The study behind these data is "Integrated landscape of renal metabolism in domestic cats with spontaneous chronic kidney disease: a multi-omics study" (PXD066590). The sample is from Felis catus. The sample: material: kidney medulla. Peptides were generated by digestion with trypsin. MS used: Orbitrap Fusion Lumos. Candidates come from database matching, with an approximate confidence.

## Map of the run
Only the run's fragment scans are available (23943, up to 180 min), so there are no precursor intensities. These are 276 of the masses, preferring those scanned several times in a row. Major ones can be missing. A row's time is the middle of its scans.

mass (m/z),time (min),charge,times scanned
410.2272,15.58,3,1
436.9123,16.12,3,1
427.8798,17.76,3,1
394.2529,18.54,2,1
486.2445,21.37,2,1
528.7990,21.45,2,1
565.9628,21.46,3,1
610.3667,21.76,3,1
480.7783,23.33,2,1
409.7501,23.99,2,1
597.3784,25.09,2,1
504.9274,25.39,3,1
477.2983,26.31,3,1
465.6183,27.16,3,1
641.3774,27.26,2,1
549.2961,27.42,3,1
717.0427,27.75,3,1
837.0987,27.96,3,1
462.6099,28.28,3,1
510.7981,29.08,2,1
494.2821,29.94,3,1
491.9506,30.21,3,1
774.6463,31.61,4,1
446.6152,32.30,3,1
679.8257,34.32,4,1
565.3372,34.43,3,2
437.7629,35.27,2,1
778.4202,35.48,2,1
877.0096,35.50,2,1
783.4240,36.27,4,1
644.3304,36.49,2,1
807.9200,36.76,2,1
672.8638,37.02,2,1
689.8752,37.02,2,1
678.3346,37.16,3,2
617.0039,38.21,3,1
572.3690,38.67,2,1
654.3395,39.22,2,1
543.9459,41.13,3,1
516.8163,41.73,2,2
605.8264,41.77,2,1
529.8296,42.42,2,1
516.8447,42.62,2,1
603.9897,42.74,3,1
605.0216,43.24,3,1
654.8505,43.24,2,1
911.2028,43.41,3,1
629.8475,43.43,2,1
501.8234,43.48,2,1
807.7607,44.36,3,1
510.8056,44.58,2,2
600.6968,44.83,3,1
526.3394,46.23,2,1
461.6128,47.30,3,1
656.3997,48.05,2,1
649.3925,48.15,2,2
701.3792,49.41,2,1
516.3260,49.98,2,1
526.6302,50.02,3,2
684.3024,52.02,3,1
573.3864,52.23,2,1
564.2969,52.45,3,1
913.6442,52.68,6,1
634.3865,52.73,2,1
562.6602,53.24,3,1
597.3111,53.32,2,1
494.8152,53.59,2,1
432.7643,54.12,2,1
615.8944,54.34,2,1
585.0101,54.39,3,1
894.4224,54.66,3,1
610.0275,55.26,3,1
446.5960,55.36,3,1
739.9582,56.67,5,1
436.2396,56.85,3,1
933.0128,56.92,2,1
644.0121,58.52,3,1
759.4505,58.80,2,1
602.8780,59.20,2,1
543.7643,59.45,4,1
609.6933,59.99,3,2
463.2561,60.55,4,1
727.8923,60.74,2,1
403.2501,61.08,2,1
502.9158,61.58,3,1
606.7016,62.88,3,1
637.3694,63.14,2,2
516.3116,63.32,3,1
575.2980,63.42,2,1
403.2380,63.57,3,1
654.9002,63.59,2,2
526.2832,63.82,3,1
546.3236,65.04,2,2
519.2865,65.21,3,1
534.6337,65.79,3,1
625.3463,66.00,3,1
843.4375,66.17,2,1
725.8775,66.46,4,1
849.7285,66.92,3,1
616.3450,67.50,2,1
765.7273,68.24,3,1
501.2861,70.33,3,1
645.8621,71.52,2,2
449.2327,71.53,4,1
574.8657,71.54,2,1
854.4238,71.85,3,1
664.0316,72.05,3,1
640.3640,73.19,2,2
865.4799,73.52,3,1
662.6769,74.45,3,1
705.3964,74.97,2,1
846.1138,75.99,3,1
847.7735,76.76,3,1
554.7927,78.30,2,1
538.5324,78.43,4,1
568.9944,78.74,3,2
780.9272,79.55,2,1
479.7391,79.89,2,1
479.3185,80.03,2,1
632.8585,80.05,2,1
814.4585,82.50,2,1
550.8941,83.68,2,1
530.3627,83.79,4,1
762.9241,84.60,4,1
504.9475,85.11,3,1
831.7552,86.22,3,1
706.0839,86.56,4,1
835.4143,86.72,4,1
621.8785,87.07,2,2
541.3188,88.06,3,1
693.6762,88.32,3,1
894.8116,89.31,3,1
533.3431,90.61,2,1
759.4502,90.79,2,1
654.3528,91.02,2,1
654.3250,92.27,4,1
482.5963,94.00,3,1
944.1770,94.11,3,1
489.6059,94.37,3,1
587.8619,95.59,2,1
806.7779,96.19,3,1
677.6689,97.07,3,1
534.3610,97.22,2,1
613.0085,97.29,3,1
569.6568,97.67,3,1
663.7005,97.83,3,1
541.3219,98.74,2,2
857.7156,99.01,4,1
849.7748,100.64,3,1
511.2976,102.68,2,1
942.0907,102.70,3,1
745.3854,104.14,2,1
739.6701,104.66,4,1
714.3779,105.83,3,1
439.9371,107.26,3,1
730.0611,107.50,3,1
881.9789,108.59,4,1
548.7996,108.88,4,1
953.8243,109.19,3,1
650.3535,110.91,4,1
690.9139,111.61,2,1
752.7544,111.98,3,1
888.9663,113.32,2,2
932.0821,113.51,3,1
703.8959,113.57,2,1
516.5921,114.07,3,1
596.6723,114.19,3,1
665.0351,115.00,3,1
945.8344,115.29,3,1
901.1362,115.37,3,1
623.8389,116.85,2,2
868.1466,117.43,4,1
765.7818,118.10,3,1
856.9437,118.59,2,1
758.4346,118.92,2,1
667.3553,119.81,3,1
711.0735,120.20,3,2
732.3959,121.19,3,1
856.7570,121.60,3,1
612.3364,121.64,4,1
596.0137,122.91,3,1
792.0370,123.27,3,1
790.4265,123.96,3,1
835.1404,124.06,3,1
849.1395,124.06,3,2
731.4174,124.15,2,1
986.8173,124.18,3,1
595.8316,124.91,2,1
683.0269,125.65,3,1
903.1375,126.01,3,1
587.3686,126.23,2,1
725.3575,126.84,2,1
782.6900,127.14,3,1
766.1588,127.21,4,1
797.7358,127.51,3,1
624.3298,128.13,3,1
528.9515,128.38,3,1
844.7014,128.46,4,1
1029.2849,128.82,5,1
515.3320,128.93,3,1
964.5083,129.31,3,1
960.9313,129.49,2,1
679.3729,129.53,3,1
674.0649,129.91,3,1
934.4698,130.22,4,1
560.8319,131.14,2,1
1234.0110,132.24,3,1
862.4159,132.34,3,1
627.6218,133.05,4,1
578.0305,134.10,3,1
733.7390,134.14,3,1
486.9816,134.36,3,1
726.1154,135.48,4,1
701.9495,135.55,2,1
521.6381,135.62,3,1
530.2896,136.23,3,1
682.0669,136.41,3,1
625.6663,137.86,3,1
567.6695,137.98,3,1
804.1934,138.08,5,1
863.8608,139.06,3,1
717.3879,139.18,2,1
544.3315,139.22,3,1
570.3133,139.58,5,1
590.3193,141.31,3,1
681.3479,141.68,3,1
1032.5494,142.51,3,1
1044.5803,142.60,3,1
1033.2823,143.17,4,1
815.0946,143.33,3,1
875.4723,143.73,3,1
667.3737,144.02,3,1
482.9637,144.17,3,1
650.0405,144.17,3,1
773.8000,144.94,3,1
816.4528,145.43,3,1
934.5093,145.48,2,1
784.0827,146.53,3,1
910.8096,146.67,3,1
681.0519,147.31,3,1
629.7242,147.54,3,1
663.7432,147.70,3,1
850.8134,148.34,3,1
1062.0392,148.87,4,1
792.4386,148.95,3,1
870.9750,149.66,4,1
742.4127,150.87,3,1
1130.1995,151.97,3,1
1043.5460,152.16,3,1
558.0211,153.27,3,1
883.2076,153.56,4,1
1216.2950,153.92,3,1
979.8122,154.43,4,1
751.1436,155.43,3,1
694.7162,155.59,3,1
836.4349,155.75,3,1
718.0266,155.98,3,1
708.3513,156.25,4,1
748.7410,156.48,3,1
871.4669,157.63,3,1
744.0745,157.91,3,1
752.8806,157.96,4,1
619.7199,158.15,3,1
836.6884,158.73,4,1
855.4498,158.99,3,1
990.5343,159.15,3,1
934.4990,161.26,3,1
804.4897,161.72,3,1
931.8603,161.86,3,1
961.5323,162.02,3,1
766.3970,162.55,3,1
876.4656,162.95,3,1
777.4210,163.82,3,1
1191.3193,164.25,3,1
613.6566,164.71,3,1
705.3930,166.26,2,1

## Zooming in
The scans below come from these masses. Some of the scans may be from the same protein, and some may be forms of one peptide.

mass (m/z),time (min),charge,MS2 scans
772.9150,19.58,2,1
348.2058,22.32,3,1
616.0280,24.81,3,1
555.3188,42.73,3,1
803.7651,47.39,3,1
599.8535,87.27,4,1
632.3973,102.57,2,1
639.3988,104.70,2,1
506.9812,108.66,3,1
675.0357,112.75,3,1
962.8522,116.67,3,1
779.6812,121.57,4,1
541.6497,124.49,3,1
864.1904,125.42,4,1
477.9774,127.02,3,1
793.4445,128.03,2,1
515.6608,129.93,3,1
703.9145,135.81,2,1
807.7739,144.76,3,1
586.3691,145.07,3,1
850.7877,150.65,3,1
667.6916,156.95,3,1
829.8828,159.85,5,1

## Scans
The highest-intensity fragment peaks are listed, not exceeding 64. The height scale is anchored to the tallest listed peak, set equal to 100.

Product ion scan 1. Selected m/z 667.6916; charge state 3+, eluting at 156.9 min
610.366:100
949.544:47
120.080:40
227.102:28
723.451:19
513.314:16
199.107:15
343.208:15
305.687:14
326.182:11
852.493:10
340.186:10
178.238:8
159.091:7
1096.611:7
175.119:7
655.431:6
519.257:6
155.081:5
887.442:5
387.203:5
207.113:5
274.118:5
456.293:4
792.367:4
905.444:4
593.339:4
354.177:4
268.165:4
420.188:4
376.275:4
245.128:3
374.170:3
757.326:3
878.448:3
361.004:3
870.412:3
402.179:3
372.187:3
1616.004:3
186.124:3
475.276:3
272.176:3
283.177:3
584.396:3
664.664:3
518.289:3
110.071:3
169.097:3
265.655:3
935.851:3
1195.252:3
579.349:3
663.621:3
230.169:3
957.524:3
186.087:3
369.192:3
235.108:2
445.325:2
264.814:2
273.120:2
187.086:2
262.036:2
Fragment annotation: 175.119 is y1 +R, 343.208 is y3 +PA, 456.293 is y4 +L, 513.314 is y5 +G, 610.366 is y6 +P, 305.687 is y6 2+, 723.451 is y7 +L, 852.493 is y8 +E, 949.544 is y9 +P, 475.276 is y9 2+, 1096.611 is y10 +F, 235.108 is b2 +FS, 420.188 is b4 +AN, 519.257 is b5 +V, 792.367 is b7 +SW, 905.444 is b8 +L, 326.182 is y3-NH3, 593.339 is y6-NH3, 402.179 is b4-H2O, 887.442 is b8-H2O, 207.113 is a2, 155.081 is internal PG, 169.097 is internal PA, 186.087 is internal AN, 199.107 is internal PE-CO, 227.102 is internal PE, 245.128 is internal FP, 268.165 is internal LPG, 273.120 is internal SAN, 274.118 is internal SW, 340.186 is internal PEL, 369.192 is internal SWL-H2O, 372.187 is internal SANV, 374.170 is internal FPE, 387.203 is internal SWL, 120.080 is imm. F, 159.091 is imm. W
Candidate sequences:
* FSANVSWLFPELPGLPAR [confident, 99%]
Protein: Hydroxypyruvate isomerase (putative) (HYI, A0ABI8AF89)

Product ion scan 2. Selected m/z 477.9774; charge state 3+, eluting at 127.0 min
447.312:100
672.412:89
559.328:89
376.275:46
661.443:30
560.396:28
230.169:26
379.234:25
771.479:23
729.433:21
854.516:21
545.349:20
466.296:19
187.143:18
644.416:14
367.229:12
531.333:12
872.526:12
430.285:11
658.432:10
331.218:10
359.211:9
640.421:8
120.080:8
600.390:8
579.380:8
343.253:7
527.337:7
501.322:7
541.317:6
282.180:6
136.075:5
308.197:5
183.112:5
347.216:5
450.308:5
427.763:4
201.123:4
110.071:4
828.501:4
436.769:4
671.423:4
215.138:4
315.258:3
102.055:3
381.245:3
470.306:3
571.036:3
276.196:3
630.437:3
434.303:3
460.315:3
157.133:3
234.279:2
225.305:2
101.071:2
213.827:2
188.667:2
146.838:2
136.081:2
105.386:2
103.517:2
Fragment annotation: 376.275 is y1 +K(tmt), 447.312 is y2 +A, 560.396 is y3 +L, 661.443 is y4 +T, 343.253 is b1 +(tmt)-L, 430.285 is b2 +S, 559.328 is b3 +E, 672.412 is b4 +I, 771.479 is b5 +V, 872.526 is b6 +T, 644.416 is y4-NH3, 541.317 is b3-H2O, 854.516 is b6-H2O, 315.258 is a1, 531.333 is a3, 183.112 is internal VT-H2O, 187.143 is internal TL-CO, 201.123 is internal VT, 215.138 is internal TL, 102.055 is imm. E, 230.169 is cleaved tag
Candidate sequences:
* (tmt)-LSEIVTLAK(tmt) [confident, 99%]
Protein: Succinate--CoA ligase [ADP-forming] subunit beta, mitochondrial (SUCLA2, A0ABI7ZC75)

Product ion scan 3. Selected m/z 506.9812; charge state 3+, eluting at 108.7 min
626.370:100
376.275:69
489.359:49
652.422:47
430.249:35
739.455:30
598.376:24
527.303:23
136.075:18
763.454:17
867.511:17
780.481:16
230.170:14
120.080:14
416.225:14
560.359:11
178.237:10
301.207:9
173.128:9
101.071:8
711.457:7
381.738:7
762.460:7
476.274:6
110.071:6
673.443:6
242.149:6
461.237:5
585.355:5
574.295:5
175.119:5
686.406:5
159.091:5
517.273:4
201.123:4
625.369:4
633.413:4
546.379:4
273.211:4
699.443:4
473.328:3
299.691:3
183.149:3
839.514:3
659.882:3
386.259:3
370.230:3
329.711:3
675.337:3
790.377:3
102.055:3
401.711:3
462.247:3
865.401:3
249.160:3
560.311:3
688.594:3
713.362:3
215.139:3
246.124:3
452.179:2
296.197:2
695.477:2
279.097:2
Fragment annotation: 376.275 is y1 +K(tmt), 489.359 is y2 +L, 652.422 is y3 +Y, 780.481 is y4 +Q, 301.207 is b1 +(tmt)-A, 430.249 is b2 +E, 527.303 is b3 +P, 626.370 is b4 +V, 739.455 is b5 +I, 867.511 is b6 +Q, 763.454 is y4-NH3, 273.211 is a1, 598.376 is a4, 711.457 is a5, 839.514 is a6, 242.149 is internal IQ, 101.071 is imm. Q, 102.055 is imm. E, 136.075 is imm. Y, 230.170 is cleaved tag
Candidate sequences:
* (tmt)-AEPVIQYLK(tmt) [confident, 99%]
Protein: Albumin domain-containing protein (AFM, A0ABI7XHI1)

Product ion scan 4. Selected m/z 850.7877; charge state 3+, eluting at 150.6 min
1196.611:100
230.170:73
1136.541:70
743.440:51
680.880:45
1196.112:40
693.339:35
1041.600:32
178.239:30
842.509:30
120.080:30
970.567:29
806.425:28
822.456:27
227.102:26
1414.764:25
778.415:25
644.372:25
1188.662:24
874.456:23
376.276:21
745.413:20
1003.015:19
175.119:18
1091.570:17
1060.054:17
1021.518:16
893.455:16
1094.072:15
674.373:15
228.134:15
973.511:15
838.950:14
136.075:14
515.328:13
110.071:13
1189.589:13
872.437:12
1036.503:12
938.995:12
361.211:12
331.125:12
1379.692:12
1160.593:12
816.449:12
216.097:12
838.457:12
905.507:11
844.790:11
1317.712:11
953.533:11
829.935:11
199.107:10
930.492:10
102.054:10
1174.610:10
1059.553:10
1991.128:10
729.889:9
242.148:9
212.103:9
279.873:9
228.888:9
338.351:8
Fragment annotation: 175.119 is y1 +R, 778.415 is y7, 1091.570 is y10 +AEL, 680.880 is y12 2+ +LR, 838.457 is y15 2+ +VSE, 1003.015 is y18 2+ +EAE, 1059.553 is y19 2+ +L, 361.211 is b1 +(tmt)-M, 674.373 is b4 +ALE, 745.413 is b5 +A, 874.456 is b6 +E, 973.511 is b7 +V, 1189.589 is b9 +SE, 729.889 is b11 2+ +LR, 829.935 is b13 2+ +AE, 1094.072 is b18 2+, 844.790 is prec-NH3 3+, 102.054 is imm. E, 230.170 is cleaved tag, 1060.054 is y19 2+ 13C
Candidate sequences:
* (tmt)-MALEAEVSELRAELSSLQTSR isolated at M+1 [confident, 99%]
Protein: Myosin heavy chain 14 (MYH14, A0ABI8A7B1)

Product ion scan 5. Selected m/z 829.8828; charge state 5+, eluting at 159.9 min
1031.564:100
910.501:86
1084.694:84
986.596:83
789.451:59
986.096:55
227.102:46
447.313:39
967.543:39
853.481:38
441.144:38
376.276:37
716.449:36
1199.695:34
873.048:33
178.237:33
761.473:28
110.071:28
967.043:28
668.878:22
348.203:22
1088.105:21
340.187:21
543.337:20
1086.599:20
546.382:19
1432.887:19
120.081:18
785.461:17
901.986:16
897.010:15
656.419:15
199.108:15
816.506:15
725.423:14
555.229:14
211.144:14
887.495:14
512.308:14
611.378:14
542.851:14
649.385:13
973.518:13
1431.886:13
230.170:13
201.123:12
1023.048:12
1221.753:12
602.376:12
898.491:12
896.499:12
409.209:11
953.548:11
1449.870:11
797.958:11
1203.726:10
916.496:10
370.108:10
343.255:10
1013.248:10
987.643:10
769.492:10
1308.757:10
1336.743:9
Fragment annotation: 376.276 is y1 +K(tmt), 447.313 is y2 +A, 546.382 is y3 +V, 761.473 is y5 +TN, 987.643 is y7 +II, 1084.694 is y8 +P, 542.851 is y8 2+, 1221.753 is y9 +H, 611.378 is y9 2+, 1431.886 is y11 +PI, 716.449 is y11 2+, 816.506 is y13 2+ +SL, 873.048 is y14 2+ +I, 986.096 is y16 2+ +PE, 343.255 is b1 +(tmt)-I, 543.337 is b3 +AE, 656.419 is b4 +L, 785.461 is b5 +E, 916.496 is b6 +M, 973.518 is b7 +G, 1086.599 is b8 +L, 1199.695 is b9 +L, 1336.743 is b10 +H, 668.878 is b10 2+, 725.423 is b11 2+ +L, 789.451 is b12 2+ +Q, 853.481 is b13 2+ +Q, 910.501 is b14 2+ +N, 967.043 is b15 2+ +I, 1031.564 is b16 2+ +E, 1088.105 is b17 2+ +I, 602.376 is y9-H2O 2+, 898.491 is b6-H2O, 901.986 is b14-NH3 2+, 1023.048 is b16-NH3 2+, 1308.757 is a10, 199.108 is internal PE-CO, 201.123 is internal IS, 211.144 is internal IP, 227.102 is internal PE, 340.187 is internal EIP, 348.203 is internal PIH, 110.071 is imm. H, 230.170 is cleaved tag, 967.543 is b15 2+ 13C, 986.596 is y16 2+ 13C, 1432.887 is y11 13C
Candidate sequences:
* (tmt)-IAELEMGLLHLQQNIEIPEISLPIHPIITNVAK(tmt) [confident, 99%]
Protein: AAA+ ATPase domain-containing protein (DYNC1H1, A0ABI7XU61)

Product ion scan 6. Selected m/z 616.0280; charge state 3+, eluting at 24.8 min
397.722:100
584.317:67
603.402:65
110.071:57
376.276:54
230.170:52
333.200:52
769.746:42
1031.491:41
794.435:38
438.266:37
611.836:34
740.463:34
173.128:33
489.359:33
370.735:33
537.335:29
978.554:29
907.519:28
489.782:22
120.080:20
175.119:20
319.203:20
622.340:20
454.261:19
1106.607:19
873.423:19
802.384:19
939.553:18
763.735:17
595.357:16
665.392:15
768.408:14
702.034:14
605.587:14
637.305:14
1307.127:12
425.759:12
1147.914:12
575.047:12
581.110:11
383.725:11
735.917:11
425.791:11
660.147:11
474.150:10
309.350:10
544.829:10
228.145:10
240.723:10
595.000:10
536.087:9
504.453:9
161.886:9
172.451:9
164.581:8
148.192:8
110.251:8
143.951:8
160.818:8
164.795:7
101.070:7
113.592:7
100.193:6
Fragment annotation: 376.276 is y1 +K(tmt), 489.359 is y2 +L, 603.402 is y3 +N, 740.463 is y4 +H, 370.735 is y4 2+, 939.553 is y6 +AQ, 438.266 is b2 +(tmt)-AH, 537.335 is b3 +V, 665.392 is b4 +Q, 333.200 is b4 2+, 794.435 is b5 +E, 397.722 is b5 2+, 907.519 is b6 +I, 454.261 is b6 2+, 978.554 is b7 +A, 489.782 is b7 2+, 1106.607 is b8 +Q, 622.340 is b9 2+ +H, 101.070 is imm. Q, 110.071 is imm. H, 230.170 is cleaved tag
Candidate sequences:
* (tmt)-AHVQEIAQHNLK(tmt) [confident, 99%]
Protein: Ribosome receptor lysine/proline rich domain-containing protein (KTN1, A0ABI7YUY1)

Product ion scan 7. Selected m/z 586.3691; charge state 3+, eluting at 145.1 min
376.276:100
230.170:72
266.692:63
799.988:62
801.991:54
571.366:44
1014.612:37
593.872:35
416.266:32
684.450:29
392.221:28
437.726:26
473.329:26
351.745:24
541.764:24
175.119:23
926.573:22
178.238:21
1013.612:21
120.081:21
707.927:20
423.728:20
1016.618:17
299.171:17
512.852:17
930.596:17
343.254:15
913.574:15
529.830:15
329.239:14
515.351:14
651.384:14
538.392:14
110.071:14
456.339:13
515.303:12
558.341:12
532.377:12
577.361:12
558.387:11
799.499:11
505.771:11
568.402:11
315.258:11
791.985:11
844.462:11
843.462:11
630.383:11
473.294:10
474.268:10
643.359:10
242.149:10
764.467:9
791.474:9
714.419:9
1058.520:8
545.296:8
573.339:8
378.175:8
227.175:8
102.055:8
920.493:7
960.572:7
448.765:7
Fragment annotation: 175.119 is y1 +R, 532.377 is y2 +K(tmt), 266.692 is y2 2+, 351.745 is y4 2+ +GL, 416.266 is y5 2+ +E, 960.572 is y6 +E, 593.872 is y8 2+ +LL, 651.384 is y9 2+ +D, 707.927 is y10 2+ +I, 343.254 is b1 +(tmt)-L, 456.339 is b2 +I, 571.366 is b3 +D, 684.450 is b4 +L, 926.573 is b6 +LE, 515.351 is y2-NH3, 315.258 is a1, 102.055 is imm. E, 230.170 is cleaved tag
Candidate sequences:
* (tmt)-LIDLLEEGLK(tmt)R [confident, 99%]
Protein: Arginine--tRNA ligase, cytoplasmic (WWC1, A0ABI7YVE8)

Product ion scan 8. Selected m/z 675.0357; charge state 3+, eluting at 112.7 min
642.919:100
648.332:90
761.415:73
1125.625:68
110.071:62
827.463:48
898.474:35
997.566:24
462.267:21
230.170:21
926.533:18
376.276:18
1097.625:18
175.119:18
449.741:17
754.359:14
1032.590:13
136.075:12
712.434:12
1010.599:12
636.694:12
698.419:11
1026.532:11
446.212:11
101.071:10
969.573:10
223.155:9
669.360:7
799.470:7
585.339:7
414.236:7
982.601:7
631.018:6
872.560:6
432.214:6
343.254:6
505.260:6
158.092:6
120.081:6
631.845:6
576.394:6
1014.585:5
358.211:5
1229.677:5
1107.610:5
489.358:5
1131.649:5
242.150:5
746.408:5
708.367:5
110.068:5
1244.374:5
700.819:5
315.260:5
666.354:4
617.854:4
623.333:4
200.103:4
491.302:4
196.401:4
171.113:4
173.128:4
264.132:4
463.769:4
Fragment annotation: 175.119 is y1 +R, 462.267 is y4 +STV, 648.332 is y6 +GE, 761.415 is y7 +L, 898.474 is y8 +H, 449.741 is y8 2+, 1026.532 is y9 +Q, 636.694 is y17 3+, 585.339 is b5, 698.419 is b6 +L, 827.463 is b7 +E, 414.236 is b7 2+, 926.533 is b8 +V, 463.769 is b8 2+, 997.566 is b9 +A, 1125.625 is b10 +Q, 631.845 is b11 2+ +H, 158.092 is y1-NH3, 358.211 is y3-NH3, 505.260 is y9-NH3 2+, 1107.610 is b10-H2O, 623.333 is b11-NH3 2+, 799.470 is a7, 969.573 is a9, 1097.625 is a10, 669.360 is prec-NH3 3+, 171.113 is internal VA, 200.103 is internal AQ, 101.071 is imm. Q, 110.071 is imm. H
Candidate sequences:
* DTRLVLEVAQHLGESTVR [confident, 99%]
Protein: ATP synthase subunit beta (ATP5F1B, A0ABI7XJT4)

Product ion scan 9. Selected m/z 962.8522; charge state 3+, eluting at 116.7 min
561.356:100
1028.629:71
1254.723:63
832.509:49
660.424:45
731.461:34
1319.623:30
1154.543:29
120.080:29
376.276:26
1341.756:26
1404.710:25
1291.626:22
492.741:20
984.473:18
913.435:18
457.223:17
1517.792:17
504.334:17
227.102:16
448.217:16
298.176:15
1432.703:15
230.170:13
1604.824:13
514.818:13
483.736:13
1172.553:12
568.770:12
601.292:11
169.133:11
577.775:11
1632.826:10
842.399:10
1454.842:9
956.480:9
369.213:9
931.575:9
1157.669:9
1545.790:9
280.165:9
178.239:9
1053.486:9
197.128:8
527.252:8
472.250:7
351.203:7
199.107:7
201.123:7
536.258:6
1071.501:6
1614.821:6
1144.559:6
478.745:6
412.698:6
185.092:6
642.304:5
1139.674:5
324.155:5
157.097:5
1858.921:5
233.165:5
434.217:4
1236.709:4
Fragment annotation: 376.276 is y1 +K(tmt), 504.334 is y2 +Q, 561.356 is y3 +G, 660.424 is y4 +V, 731.461 is y5 +A, 832.509 is y6 +T, 931.575 is y7 +V, 1028.629 is y8 +P, 514.818 is y8 2+, 1157.669 is y9 +E, 1254.723 is y10 +P, 1341.756 is y11 +S, 1454.842 is y12 +I, 201.123 is b2 +SL, 472.250 is b4 +RD, 601.292 is b5 +E, 842.399 is b8 +GPS, 913.435 is b9 +A, 457.223 is b9 2+, 984.473 is b10 +A, 492.741 is b10 2+, 1071.501 is b11 +S, 536.258 is b11 2+, 1172.553 is b12 +T, 1319.623 is b13 +F, 1432.703 is b14 +I, 1545.790 is b15 +I, 1632.826 is b16 +S, 1858.921 is b18 +PE, 1236.709 is y10-H2O, 412.698 is b8-H2O 2+, 448.217 is b9-H2O 2+, 483.736 is b10-H2O 2+, 1053.486 is b11-H2O, 527.252 is b11-H2O 2+, 1154.543 is b12-H2O, 577.775 is b12-H2O 2+, 1614.821 is b16-H2O, 956.480 is a10, 1144.559 is a12, 1291.626 is a13, 1404.710 is a14, 1517.792 is a15, 1604.824 is a16, 157.097 is internal VG, 169.133 is internal PV-CO, 185.092 is internal PS, 197.128 is internal PV, 199.107 is internal PE-CO, 227.102 is internal PE, 280.165 is internal ISP-H2O, 298.176 is internal ISP, 324.155 is internal PEP, 369.213 is internal PVTA, 120.080 is imm. F, 230.170 is cleaved tag
Candidate sequences:
* SLRDEGPSAASTFIISPEPVTAVGQK(tmt) [confident, 99%]
Protein: Microtubule-associated protein (MAP4, A0ABI8AQL9)

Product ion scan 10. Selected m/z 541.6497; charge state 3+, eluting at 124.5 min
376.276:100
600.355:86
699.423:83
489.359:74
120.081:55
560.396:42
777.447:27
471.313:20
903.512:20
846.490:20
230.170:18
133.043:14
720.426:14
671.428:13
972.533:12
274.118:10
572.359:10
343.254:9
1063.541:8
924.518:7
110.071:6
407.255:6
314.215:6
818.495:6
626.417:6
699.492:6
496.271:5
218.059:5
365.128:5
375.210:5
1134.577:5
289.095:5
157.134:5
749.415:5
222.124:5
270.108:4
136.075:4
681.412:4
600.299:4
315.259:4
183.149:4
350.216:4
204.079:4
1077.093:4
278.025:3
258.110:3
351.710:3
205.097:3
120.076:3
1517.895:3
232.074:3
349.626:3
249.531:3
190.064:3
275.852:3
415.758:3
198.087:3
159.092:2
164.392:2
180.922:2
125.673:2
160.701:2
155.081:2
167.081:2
Fragment annotation: 376.276 is y1 +K(tmt), 489.359 is y2 +I, 560.396 is y3 +A, 720.426 is y4 +C(cam), 777.447 is y5 +G, 924.518 is y6 +F, 343.254 is b1 +(tmt)-L, 471.313 is b2 +Q, 600.355 is b3 +E, 699.423 is b4 +V, 846.490 is b5 +F, 903.512 is b6 +G, 1063.541 is b7 +C(cam), 1134.577 is b8 +A, 681.412 is b4-H2O, 315.259 is a1, 572.359 is a3, 671.428 is a4, 818.495 is a5, 190.064 is internal GC(cam)-CO, 204.079 is internal C(cam)A-CO, 205.097 is internal FG, 218.059 is internal GC(cam), 232.074 is internal C(cam)A, 258.110 is internal QE, 289.095 is internal GC(cam)A, 365.128 is internal FGC(cam), 120.081 is imm. F, 133.043 is imm. C(cam), 230.170 is cleaved tag
Candidate sequences:
* (tmt)-LQEVFGC(cam)AIK(tmt) [confident, 99%]
Protein: Arginine--tRNA ligase, cytoplasmic (WWC1, A0ABI7YVE8)

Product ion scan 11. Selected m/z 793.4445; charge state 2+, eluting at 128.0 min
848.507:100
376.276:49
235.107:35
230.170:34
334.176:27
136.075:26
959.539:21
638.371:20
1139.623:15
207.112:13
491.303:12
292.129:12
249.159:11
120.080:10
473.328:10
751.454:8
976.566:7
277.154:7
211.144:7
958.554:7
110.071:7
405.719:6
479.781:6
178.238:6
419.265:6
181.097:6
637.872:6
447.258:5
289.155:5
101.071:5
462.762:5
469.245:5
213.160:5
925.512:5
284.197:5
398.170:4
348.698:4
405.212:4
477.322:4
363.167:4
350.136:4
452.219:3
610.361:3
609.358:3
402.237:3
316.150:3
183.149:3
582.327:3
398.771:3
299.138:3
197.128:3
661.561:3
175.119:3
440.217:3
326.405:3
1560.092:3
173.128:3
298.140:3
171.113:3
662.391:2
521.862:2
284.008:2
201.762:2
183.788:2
Fragment annotation: 376.276 is y1 +K(tmt), 491.303 is y2 +D, 638.371 is y3 +F, 751.454 is y4 +L, 848.507 is y5 +P, 976.566 is y6 +Q, 1139.623 is y7 +Y, 235.107 is b2 +YA, 334.176 is b3 +V, 447.258 is b4 +L, 958.554 is y6-H2O, 959.539 is y6-NH3, 479.781 is y6-H2O 2+, 207.112 is a2, 419.265 is a4, 171.113 is internal AV, 183.149 is internal PL-CO, 211.144 is internal PL, 213.160 is internal VL, 249.159 is internal LY-CO, 277.154 is internal LY, 284.197 is internal AVL, 292.129 is internal YQ, 405.212 is internal LYQ, 101.071 is imm. Q, 120.080 is imm. F, 136.075 is imm. Y, 230.170 is cleaved tag
Candidate sequences:
* YAVLYQPLFDK(tmt) [confident, 99%]
Protein: Nucleosome assembly protein 1 like 1 (NAP1L1, A0ABI7WVD6)

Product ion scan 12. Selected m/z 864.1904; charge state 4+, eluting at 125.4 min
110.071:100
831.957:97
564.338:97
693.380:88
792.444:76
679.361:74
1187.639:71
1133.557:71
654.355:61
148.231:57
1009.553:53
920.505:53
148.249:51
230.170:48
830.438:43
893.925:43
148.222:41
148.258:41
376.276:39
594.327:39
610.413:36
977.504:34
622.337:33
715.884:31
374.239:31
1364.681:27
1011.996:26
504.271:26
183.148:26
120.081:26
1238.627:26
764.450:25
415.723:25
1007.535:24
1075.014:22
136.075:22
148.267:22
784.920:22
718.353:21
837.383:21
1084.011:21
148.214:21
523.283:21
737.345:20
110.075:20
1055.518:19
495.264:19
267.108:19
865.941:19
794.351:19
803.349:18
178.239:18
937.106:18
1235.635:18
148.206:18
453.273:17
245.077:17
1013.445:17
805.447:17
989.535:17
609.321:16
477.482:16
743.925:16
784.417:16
Fragment annotation: 376.276 is y1 +K(tmt), 564.338 is y3 +GM, 693.380 is y4 +E, 830.438 is y5 +H, 415.723 is y5 2+, 977.504 is y6 +F, 1187.639 is y8 +PI, 594.327 is y8 2+, 715.884 is y11 2+ +SGV, 784.417 is y12 2+ +H, 523.283 is y12 3+, 865.941 is y13 2+ +Y, 622.337 is b3 +(tmt)-TYQ, 679.361 is b4 +G, 792.444 is b5 +L, 920.505 is b6 +Q, 1007.535 is b7 +S, 1235.635 is b9 +LD, 1364.681 is b10 +E, 1011.996 is b15 2+, 1055.518 is b16 2+ +S, 1084.011 is b17 2+ +G, 1133.557 is b18 2+ +V, 1238.627 is b20 2+ +PI, 989.535 is b7-H2O, 1075.014 is b17-H2O 2+, 764.450 is a5, 245.077 is internal DE, 267.108 is internal HE, 110.071 is imm. H, 120.081 is imm. F, 136.075 is imm. Y, 230.170 is cleaved tag, 784.920 is y12 2+ 13C
Candidate sequences:
* (tmt)-TYQGLQSLDEVC(cam)VYHSGVPIFHEGMK(tmt) isolated at M+1 [confident, 99%]
Protein: Cysteine and histidine-rich domain-containing protein 1 (CHORDC1, A0ABI7XJE8)

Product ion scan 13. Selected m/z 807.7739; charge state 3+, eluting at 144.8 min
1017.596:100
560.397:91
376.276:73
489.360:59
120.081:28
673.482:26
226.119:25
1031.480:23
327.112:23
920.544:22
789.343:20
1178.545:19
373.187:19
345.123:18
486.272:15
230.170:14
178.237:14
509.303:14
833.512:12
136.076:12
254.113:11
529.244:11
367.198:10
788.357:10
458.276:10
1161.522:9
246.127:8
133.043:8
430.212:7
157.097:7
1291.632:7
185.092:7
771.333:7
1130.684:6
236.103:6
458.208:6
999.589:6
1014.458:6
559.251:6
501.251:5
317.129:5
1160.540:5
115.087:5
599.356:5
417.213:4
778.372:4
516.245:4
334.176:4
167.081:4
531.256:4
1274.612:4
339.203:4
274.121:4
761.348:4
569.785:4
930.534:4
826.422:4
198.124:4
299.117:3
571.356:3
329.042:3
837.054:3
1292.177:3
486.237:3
Fragment annotation: 376.276 is y1 +K(tmt), 489.360 is y2 +I, 560.397 is y3 +A, 673.482 is y4 +I, 833.512 is y5 +C(cam), 920.544 is y6 +S, 1017.596 is y7 +P, 509.303 is y7 2+, 1130.684 is y8 +I, 334.176 is b3 +LGY, 1031.480 is b10, 1178.545 is b11 +F, 1291.632 is b12 +I, 999.589 is y7-H2O, 559.251 is b6-NH3, 788.357 is b8-H2O, 789.343 is b8-NH3, 1014.458 is b10-NH3, 1160.540 is b11-H2O, 1161.522 is b11-NH3, 1274.612 is b12-NH3, 157.097 is internal PS-CO, 167.081 is internal PS-H2O, 185.092 is internal PS, 198.124 is internal PQ-CO, 226.119 is internal PQ, 246.127 is internal C(cam)I-CO, 274.121 is internal C(cam)I, 327.112 is internal PSC(cam)-H2O, 345.123 is internal PSC(cam), 373.187 is internal PQF, 458.208 is internal IPSC(cam), 486.272 is internal PQFI, 529.244 is internal PSC(cam)IA, 599.356 is internal PQFII, 120.081 is imm. F, 133.043 is imm. C(cam), 136.076 is imm. Y, 230.170 is cleaved tag
Candidate sequences:
* LGYAGNTEPQFIIPSC(cam)IAIK(tmt) [confident, 99%]
Protein: Actin related protein 3 (ACTR3, A0ABI7YWM1)

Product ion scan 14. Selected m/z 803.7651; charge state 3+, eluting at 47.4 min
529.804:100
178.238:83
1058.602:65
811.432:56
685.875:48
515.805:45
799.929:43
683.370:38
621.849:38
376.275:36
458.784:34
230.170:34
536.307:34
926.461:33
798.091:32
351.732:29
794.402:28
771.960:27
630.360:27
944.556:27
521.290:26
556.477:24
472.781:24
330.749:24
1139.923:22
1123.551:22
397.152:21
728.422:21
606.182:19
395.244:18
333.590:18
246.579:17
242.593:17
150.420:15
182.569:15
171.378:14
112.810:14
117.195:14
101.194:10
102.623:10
Fragment annotation: 376.275 is y1 +K(tmt), 536.307 is y2 +C(cam), 683.370 is y3 +F, 811.432 is y4 +Q, 926.461 is y5 +D, 351.732 is b2 2+ +(tmt)-K(tmt)D, 944.556 is b5 +GGQ, 472.781 is b5 2+, 1058.602 is b6 +N, 529.804 is b6 2+, 621.849 is b8 2+ +PS, 685.875 is b9 2+ +Q, 799.929 is b11 2+ +LD, 794.402 is y4-NH3, 521.290 is b6-NH3 2+, 798.091 is prec-NH3 3+, 230.170 is cleaved tag
Candidate sequences:
* (tmt)-K(tmt)DGGQNPSQLDQFC(cam)K(tmt) [confident, 99%]
Protein: Ras-related protein Rab (A0ABI7WV51)

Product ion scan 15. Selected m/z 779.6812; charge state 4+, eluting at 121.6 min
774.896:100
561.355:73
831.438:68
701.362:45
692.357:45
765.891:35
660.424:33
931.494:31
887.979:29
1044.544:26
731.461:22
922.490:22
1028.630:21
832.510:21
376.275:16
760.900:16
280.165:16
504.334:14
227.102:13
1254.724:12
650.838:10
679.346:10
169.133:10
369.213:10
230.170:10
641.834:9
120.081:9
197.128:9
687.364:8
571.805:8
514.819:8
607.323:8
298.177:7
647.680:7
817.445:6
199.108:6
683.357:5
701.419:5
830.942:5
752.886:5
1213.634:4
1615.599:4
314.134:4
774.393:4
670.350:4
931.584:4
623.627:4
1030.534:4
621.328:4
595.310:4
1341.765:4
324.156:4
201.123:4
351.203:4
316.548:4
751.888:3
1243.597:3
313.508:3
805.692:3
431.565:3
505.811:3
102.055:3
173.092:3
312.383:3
Against scan 9, the neutral mass is about 229.16 Da heavier. Shared peaks include that scan's y4, y5, y6, y7, y8, y8 2+, y10 and y11. Moved by the same mass, divided by the ion's charge: that scan's b4 to 701.419, b9 2+ to 571.805, b10 to 1213.634, b10 2+ to 607.323, b11 2+ to 650.838.
Fragment annotation: 376.275 is y1 +K(tmt), 504.334 is y2 +Q, 561.355 is y3 +G, 660.424 is y4 +V, 731.461 is y5 +A, 832.510 is y6 +T, 931.584 is y7 +V, 1028.630 is y8 +P, 514.819 is y8 2+, 1254.724 is y10 +PE, 1341.765 is y11 +S, 701.419 is b4, 571.805 is b9 2+, 1213.634 is b10 +A, 607.323 is b10 2+, 650.838 is b11 2+ +S, 701.362 is b12 2+ +T, 774.896 is b13 2+ +F, 831.438 is b14 2+ +I, 887.979 is b15 2+ +I, 931.494 is b16 2+ +S, 1044.544 is b18 2+ +PE, 505.811 is y8-H2O 2+, 641.834 is b11-H2O 2+, 692.357 is b12-H2O 2+, 765.891 is b13-H2O 2+, 922.490 is b16-H2O 2+, 169.133 is internal PV-CO, 173.092 is internal TA, 197.128 is internal PV, 199.108 is internal PE-CO, 201.123 is internal IS, 227.102 is internal PE, 280.165 is internal ISP-H2O, 298.177 is internal ISP, 314.134 is internal SPE, 324.156 is internal PEP, 369.213 is internal PVTA, 595.310 is internal PEPVTA, 102.055 is imm. E, 120.081 is imm. F, 230.170 is cleaved tag
Candidate sequences:
* (tmt)-SLRDEGPSAASTFIISPEPVTAVGQK(tmt) [confident, 99%]
Protein: Microtubule-associated protein (MAP4, A0ABI8AQL9)

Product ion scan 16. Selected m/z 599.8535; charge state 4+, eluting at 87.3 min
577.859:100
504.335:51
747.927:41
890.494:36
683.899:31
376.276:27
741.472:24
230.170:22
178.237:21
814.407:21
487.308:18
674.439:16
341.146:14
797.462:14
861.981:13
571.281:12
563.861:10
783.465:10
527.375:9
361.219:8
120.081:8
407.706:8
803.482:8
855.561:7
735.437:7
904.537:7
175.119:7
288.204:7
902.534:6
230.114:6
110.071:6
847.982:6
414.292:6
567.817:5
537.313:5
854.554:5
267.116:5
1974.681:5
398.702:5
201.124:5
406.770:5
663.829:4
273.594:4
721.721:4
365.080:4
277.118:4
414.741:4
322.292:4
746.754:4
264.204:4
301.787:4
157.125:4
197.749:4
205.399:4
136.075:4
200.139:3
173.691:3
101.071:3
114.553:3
Fragment annotation: 376.276 is y1 +K(tmt), 504.335 is y2 +Q, 674.439 is y4 +GI, 803.482 is y5 +E, 571.281 is b5, 577.859 is b8 2+ +LIK(tmt), 683.899 is b10 2+ +PD, 747.927 is b11 2+ +Q, 861.981 is b13 2+ +VE, 890.494 is b14 2+ +G, 487.308 is y2-NH3, 341.146 is internal PDQ, 101.071 is imm. Q, 230.170 is cleaved tag
Candidate sequences:
* RDAIDLIK(tmt)PDQVEGIQK(tmt) [confident, 99%]
Protein: Ribosome receptor lysine/proline rich domain-containing protein (KTN1, A0ABI7YUY1)

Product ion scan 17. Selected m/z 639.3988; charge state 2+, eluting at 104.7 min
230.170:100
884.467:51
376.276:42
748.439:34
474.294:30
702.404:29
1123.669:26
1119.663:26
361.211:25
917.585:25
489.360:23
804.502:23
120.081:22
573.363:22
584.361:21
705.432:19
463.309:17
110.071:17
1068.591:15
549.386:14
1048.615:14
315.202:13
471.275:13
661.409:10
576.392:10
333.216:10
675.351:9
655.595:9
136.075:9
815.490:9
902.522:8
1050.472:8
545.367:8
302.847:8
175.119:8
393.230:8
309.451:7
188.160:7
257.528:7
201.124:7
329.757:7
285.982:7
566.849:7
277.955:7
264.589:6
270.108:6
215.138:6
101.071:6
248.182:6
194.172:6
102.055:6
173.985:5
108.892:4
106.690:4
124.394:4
Fragment annotation: 376.276 is y1 +K(tmt), 463.309 is y2 +S, 576.392 is y3 +L, 705.432 is y4 +E, 804.502 is y5 +V, 917.585 is y6 +L, 361.211 is b1 +(tmt)-M, 474.294 is b2 +L, 573.363 is b3 +V, 702.404 is b4 +E, 815.490 is b5 +L, 902.522 is b6 +S, 333.216 is a1, 545.367 is a3, 102.055 is imm. E, 230.170 is cleaved tag
Candidate sequences:
* (tmt)-MLVELSK(tmt) [confident, 99%]
Protein: T-complex protein 1 subunit delta (CCT4, A0ABI7VRY6)

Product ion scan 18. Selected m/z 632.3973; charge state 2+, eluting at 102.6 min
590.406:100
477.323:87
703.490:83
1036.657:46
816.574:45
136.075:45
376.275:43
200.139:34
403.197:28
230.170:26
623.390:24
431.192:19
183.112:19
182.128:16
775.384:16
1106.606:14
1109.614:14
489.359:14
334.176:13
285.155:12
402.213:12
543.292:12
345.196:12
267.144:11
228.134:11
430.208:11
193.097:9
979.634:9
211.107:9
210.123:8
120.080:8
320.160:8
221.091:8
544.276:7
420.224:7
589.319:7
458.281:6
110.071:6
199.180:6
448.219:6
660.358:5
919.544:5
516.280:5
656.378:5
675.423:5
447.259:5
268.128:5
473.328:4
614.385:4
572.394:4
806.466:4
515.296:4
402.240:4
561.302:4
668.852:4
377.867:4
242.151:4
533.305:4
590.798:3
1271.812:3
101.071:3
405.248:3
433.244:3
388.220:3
Fragment annotation: no ion series assigned
Candidate sequences: unassigned

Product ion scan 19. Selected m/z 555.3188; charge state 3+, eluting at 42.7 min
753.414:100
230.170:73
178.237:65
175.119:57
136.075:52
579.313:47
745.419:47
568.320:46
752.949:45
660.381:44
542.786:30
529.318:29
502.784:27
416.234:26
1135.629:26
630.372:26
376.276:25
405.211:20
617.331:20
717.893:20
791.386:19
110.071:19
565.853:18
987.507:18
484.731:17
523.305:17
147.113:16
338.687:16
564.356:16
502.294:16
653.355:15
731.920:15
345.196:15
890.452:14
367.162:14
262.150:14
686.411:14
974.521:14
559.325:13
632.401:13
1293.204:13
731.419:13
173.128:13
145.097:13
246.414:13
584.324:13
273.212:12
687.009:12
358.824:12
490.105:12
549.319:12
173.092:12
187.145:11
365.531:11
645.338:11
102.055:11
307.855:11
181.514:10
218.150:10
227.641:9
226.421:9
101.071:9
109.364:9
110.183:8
Fragment annotation: 175.119 is y1 +R, 405.211 is y3 +TE, 1135.629 is y7, 568.320 is y7 2+, 660.381 is y9 2+ +AI, 345.196 is b1 +(tmt)-D, 416.234 is b2 +A, 529.318 is b3 +I, 565.853 is b6 2+ +PFK(tmt), 630.372 is b7 2+ +E, 745.419 is b9 2+ +TE, 549.319 is prec-H2O 3+, 102.055 is imm. E, 230.170 is cleaved tag
Candidate sequences:
* (tmt)-DAIPFK(tmt)ETER [confident, 98%]
Protein: Microtubule-associated protein (MAP4, A0ABI8AQL9)

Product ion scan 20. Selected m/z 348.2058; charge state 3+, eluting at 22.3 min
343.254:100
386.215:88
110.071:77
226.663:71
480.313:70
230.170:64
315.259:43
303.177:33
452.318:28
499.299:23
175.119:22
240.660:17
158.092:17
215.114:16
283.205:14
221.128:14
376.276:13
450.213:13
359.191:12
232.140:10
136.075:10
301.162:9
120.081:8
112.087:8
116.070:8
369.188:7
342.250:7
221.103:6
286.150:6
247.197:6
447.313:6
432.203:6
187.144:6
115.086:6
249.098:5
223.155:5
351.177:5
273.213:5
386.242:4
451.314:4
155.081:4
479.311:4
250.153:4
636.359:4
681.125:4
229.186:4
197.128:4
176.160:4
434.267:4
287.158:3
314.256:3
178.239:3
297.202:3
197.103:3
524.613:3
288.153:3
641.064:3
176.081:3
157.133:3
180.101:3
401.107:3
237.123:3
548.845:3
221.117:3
Fragment annotation: 175.119 is y1 +R, 232.140 is y2 +G, 303.177 is y3 +A, 450.213 is y4 +M(ox), 343.254 is b1 +(tmt)-I, 480.313 is b2 +H, 240.660 is b2 2+, 297.202 is b3 2+ +L, 158.092 is y1-NH3, 215.114 is y2-NH3, 286.150 is y3-NH3, 386.215 is y4-CH4SO, 432.203 is y4-H2O, 499.299 is y5-CH4SO, 636.359 is y6-CH4SO, 315.259 is a1, 452.318 is a2, 110.071 is imm. H, 112.087 is imm. R-NH3, 230.170 is cleaved tag
Candidate sequences:
* (tmt)-IHLM(ox)AGR [confident, 99%]
Protein: Hydroxypyruvate isomerase (putative) (HYI, A0ABI8AF89)

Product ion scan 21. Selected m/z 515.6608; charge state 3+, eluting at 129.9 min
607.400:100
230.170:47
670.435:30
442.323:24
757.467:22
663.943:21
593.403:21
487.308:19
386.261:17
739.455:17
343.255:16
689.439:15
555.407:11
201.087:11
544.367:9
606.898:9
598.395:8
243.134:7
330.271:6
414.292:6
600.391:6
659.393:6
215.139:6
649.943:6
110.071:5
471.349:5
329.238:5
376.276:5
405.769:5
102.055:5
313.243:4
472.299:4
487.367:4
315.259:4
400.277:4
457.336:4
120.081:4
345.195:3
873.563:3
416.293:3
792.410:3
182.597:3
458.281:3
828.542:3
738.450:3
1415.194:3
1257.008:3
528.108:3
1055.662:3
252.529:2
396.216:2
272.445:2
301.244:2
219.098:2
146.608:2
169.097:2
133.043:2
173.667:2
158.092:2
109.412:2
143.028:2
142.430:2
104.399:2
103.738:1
Fragment annotation: 219.098 is y2 +EA, 689.439 is y4 +K(tmt)L, 343.255 is b1 +(tmt)-L, 442.323 is b2 +V, 555.407 is b3 +L, 670.435 is b4 +D, 757.467 is b5 +S, 607.400 is b7 2+ +VK(tmt), 663.943 is b8 2+ +L, 201.087 is y2-H2O, 739.455 is b5-H2O, 598.395 is b7-H2O 2+, 315.259 is a1, 215.139 is internal LE-CO, 243.134 is internal LE, 457.336 is internal VK(tmt), 471.349 is internal K(tmt)L, 544.367 is internal SVK(tmt), 600.391 is internal K(tmt)LE, 659.393 is internal DSVK(tmt), 102.055 is imm. E, 230.170 is cleaved tag
Candidate sequences:
* (tmt)-LVLDSVK(tmt)LEA [confident, 99%]
Protein: Tubulin-specific chaperone A (TBCA, A0ABI7YUD5)

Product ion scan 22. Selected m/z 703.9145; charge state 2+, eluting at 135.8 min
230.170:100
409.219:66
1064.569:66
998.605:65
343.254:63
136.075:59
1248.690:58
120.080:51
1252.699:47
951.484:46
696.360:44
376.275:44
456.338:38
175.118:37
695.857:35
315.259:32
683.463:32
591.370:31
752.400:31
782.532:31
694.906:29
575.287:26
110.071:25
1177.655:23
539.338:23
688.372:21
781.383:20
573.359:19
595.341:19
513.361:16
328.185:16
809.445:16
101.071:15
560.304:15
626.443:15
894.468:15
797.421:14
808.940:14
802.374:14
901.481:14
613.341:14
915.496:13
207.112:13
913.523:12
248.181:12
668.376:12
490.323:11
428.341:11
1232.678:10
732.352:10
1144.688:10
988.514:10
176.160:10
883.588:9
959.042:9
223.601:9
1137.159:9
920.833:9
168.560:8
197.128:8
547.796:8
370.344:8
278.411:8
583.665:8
Fragment annotation: 175.118 is y1 +R, 409.219 is y3 +FS, 781.383 is y7, 894.468 is y8 +L, 951.484 is y9 +G, 1064.569 is y10 +L, 343.254 is b1 +(tmt)-L, 456.338 is b2 +L, 513.361 is b3 +G, 626.443 is b4 +L, 683.463 is b5 +G, 782.532 is b6 +V, 883.588 is b7 +T, 998.605 is b8 +D, 315.259 is a1, 428.341 is a2, 694.906 is prec-H2O 2+, 120.080 is imm. F, 230.170 is cleaved tag
Candidate sequences:
* (tmt)-LLGLGVTDFSR [confident, 99%]
Protein: Myosin heavy chain 14 (MYH14, A0ABI8A7B1)

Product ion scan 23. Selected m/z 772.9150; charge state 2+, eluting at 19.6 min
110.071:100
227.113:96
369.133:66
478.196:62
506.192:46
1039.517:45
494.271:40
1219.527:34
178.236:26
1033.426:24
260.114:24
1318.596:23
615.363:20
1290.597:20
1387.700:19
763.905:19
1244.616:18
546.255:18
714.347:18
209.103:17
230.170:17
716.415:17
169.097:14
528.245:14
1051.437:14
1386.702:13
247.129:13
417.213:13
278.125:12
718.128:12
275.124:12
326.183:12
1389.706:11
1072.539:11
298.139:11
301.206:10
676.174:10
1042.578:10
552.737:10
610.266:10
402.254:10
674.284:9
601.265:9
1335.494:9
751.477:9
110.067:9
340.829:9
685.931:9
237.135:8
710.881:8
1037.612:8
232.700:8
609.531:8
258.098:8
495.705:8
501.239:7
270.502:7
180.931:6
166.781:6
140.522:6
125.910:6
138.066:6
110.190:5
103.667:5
Fragment annotation: 1072.539 is y12, 1244.616 is y14 +TA, 301.206 is b1 +(tmt)-A, 402.254 is b2 +T, 615.363 is b5 +AAA, 716.415 is b6 +T, 1042.578 is b10, 714.347 is y8-H2O, 763.905 is prec-H2O 2+, 230.170 is cleaved tag
Candidate sequences:
* (tmt)-ATAAATPASAGPSSR [probable, 90%]
Protein: Microtubule-associated protein (MAP4, A0ABI8AQL9)

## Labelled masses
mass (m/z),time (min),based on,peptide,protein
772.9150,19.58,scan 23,(tmt)-ATAAATPASAGPSSR,MAP4
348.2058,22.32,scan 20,(tmt)-IHLM(ox)AGR,HYI
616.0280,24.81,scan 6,(tmt)-AHVQEIAQHNLK(tmt),KTN1
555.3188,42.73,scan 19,(tmt)-DAIPFK(tmt)ETER,MAP4
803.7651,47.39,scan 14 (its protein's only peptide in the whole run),(tmt)-K(tmt)DGGQNPSQLDQFC(cam)K(tmt),Ras-related protein Rab (A0ABI7WV51) (rests on one peptide)
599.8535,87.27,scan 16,RDAIDLIK(tmt)PDQVEGIQK(tmt),KTN1
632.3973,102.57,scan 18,unknown,-
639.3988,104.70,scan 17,(tmt)-MLVELSK(tmt),CCT4
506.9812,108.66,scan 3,(tmt)-AEPVIQYLK(tmt),AFM
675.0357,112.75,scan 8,DTRLVLEVAQHLGESTVR,ATP5F1B
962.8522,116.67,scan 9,SLRDEGPSAASTFIISPEPVTAVGQK(tmt),MAP4
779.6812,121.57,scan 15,(tmt)-SLRDEGPSAASTFIISPEPVTAVGQK(tmt),MAP4
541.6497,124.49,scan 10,(tmt)-LQEVFGC(cam)AIK(tmt),WWC1
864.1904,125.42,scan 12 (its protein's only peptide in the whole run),(tmt)-TYQGLQSLDEVC(cam)VYHSGVPIFHEGMK(tmt) isolated at M+1,CHORDC1 (rests on one peptide)
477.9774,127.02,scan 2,(tmt)-LSEIVTLAK(tmt),SUCLA2
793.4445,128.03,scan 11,YAVLYQPLFDK(tmt),NAP1L1
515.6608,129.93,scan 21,(tmt)-LVLDSVK(tmt)LEA,TBCA
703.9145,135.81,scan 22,(tmt)-LLGLGVTDFSR,MYH14
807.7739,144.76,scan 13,LGYAGNTEPQFIIPSC(cam)IAIK(tmt),ACTR3
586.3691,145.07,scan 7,(tmt)-LIDLLEEGLK(tmt)R,WWC1
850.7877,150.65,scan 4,(tmt)-MALEAEVSELRAELSSLQTSR isolated at M+1,MYH14
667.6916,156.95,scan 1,FSANVSWLFPELPGLPAR,HYI
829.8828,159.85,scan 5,(tmt)-IAELEMGLLHLQQNIEIPEISLPIHPIITNVAK(tmt),DYNC1H1

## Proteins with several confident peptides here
- Scans 1 and 20: 2 peptides of Hydroxypyruvate isomerase (putative) (HYI, A0ABI8AF89). These scans cover residues 6-23 and 191-197 of its 363 residues.
- Scans 4 and 22: 2 peptides of Myosin heavy chain 14 (MYH14, A0ABI8A7B1). These scans cover residues 411-421 and 1195-1215 of its 1949 residues.
- Scans 6 and 16: 2 peptides of Ribosome receptor lysine/proline rich domain-containing protein (KTN1, A0ABI7YUY1). These scans cover residues 249-265 and 909-920 of its 1297 residues.
- Scans 7 and 10: 2 peptides of Arginine--tRNA ligase, cytoplasmic (WWC1, A0ABI7YVE8). These scans cover residues 1229-1238 and 1611-1621 of its 1809 residues.
- Scans 9, 15, 19 and 23: 3 peptides of Microtubule-associated protein (MAP4, A0ABI8AQL9). These scans cover residues 350-359, 592-617 and 793-807 of its 1134 residues.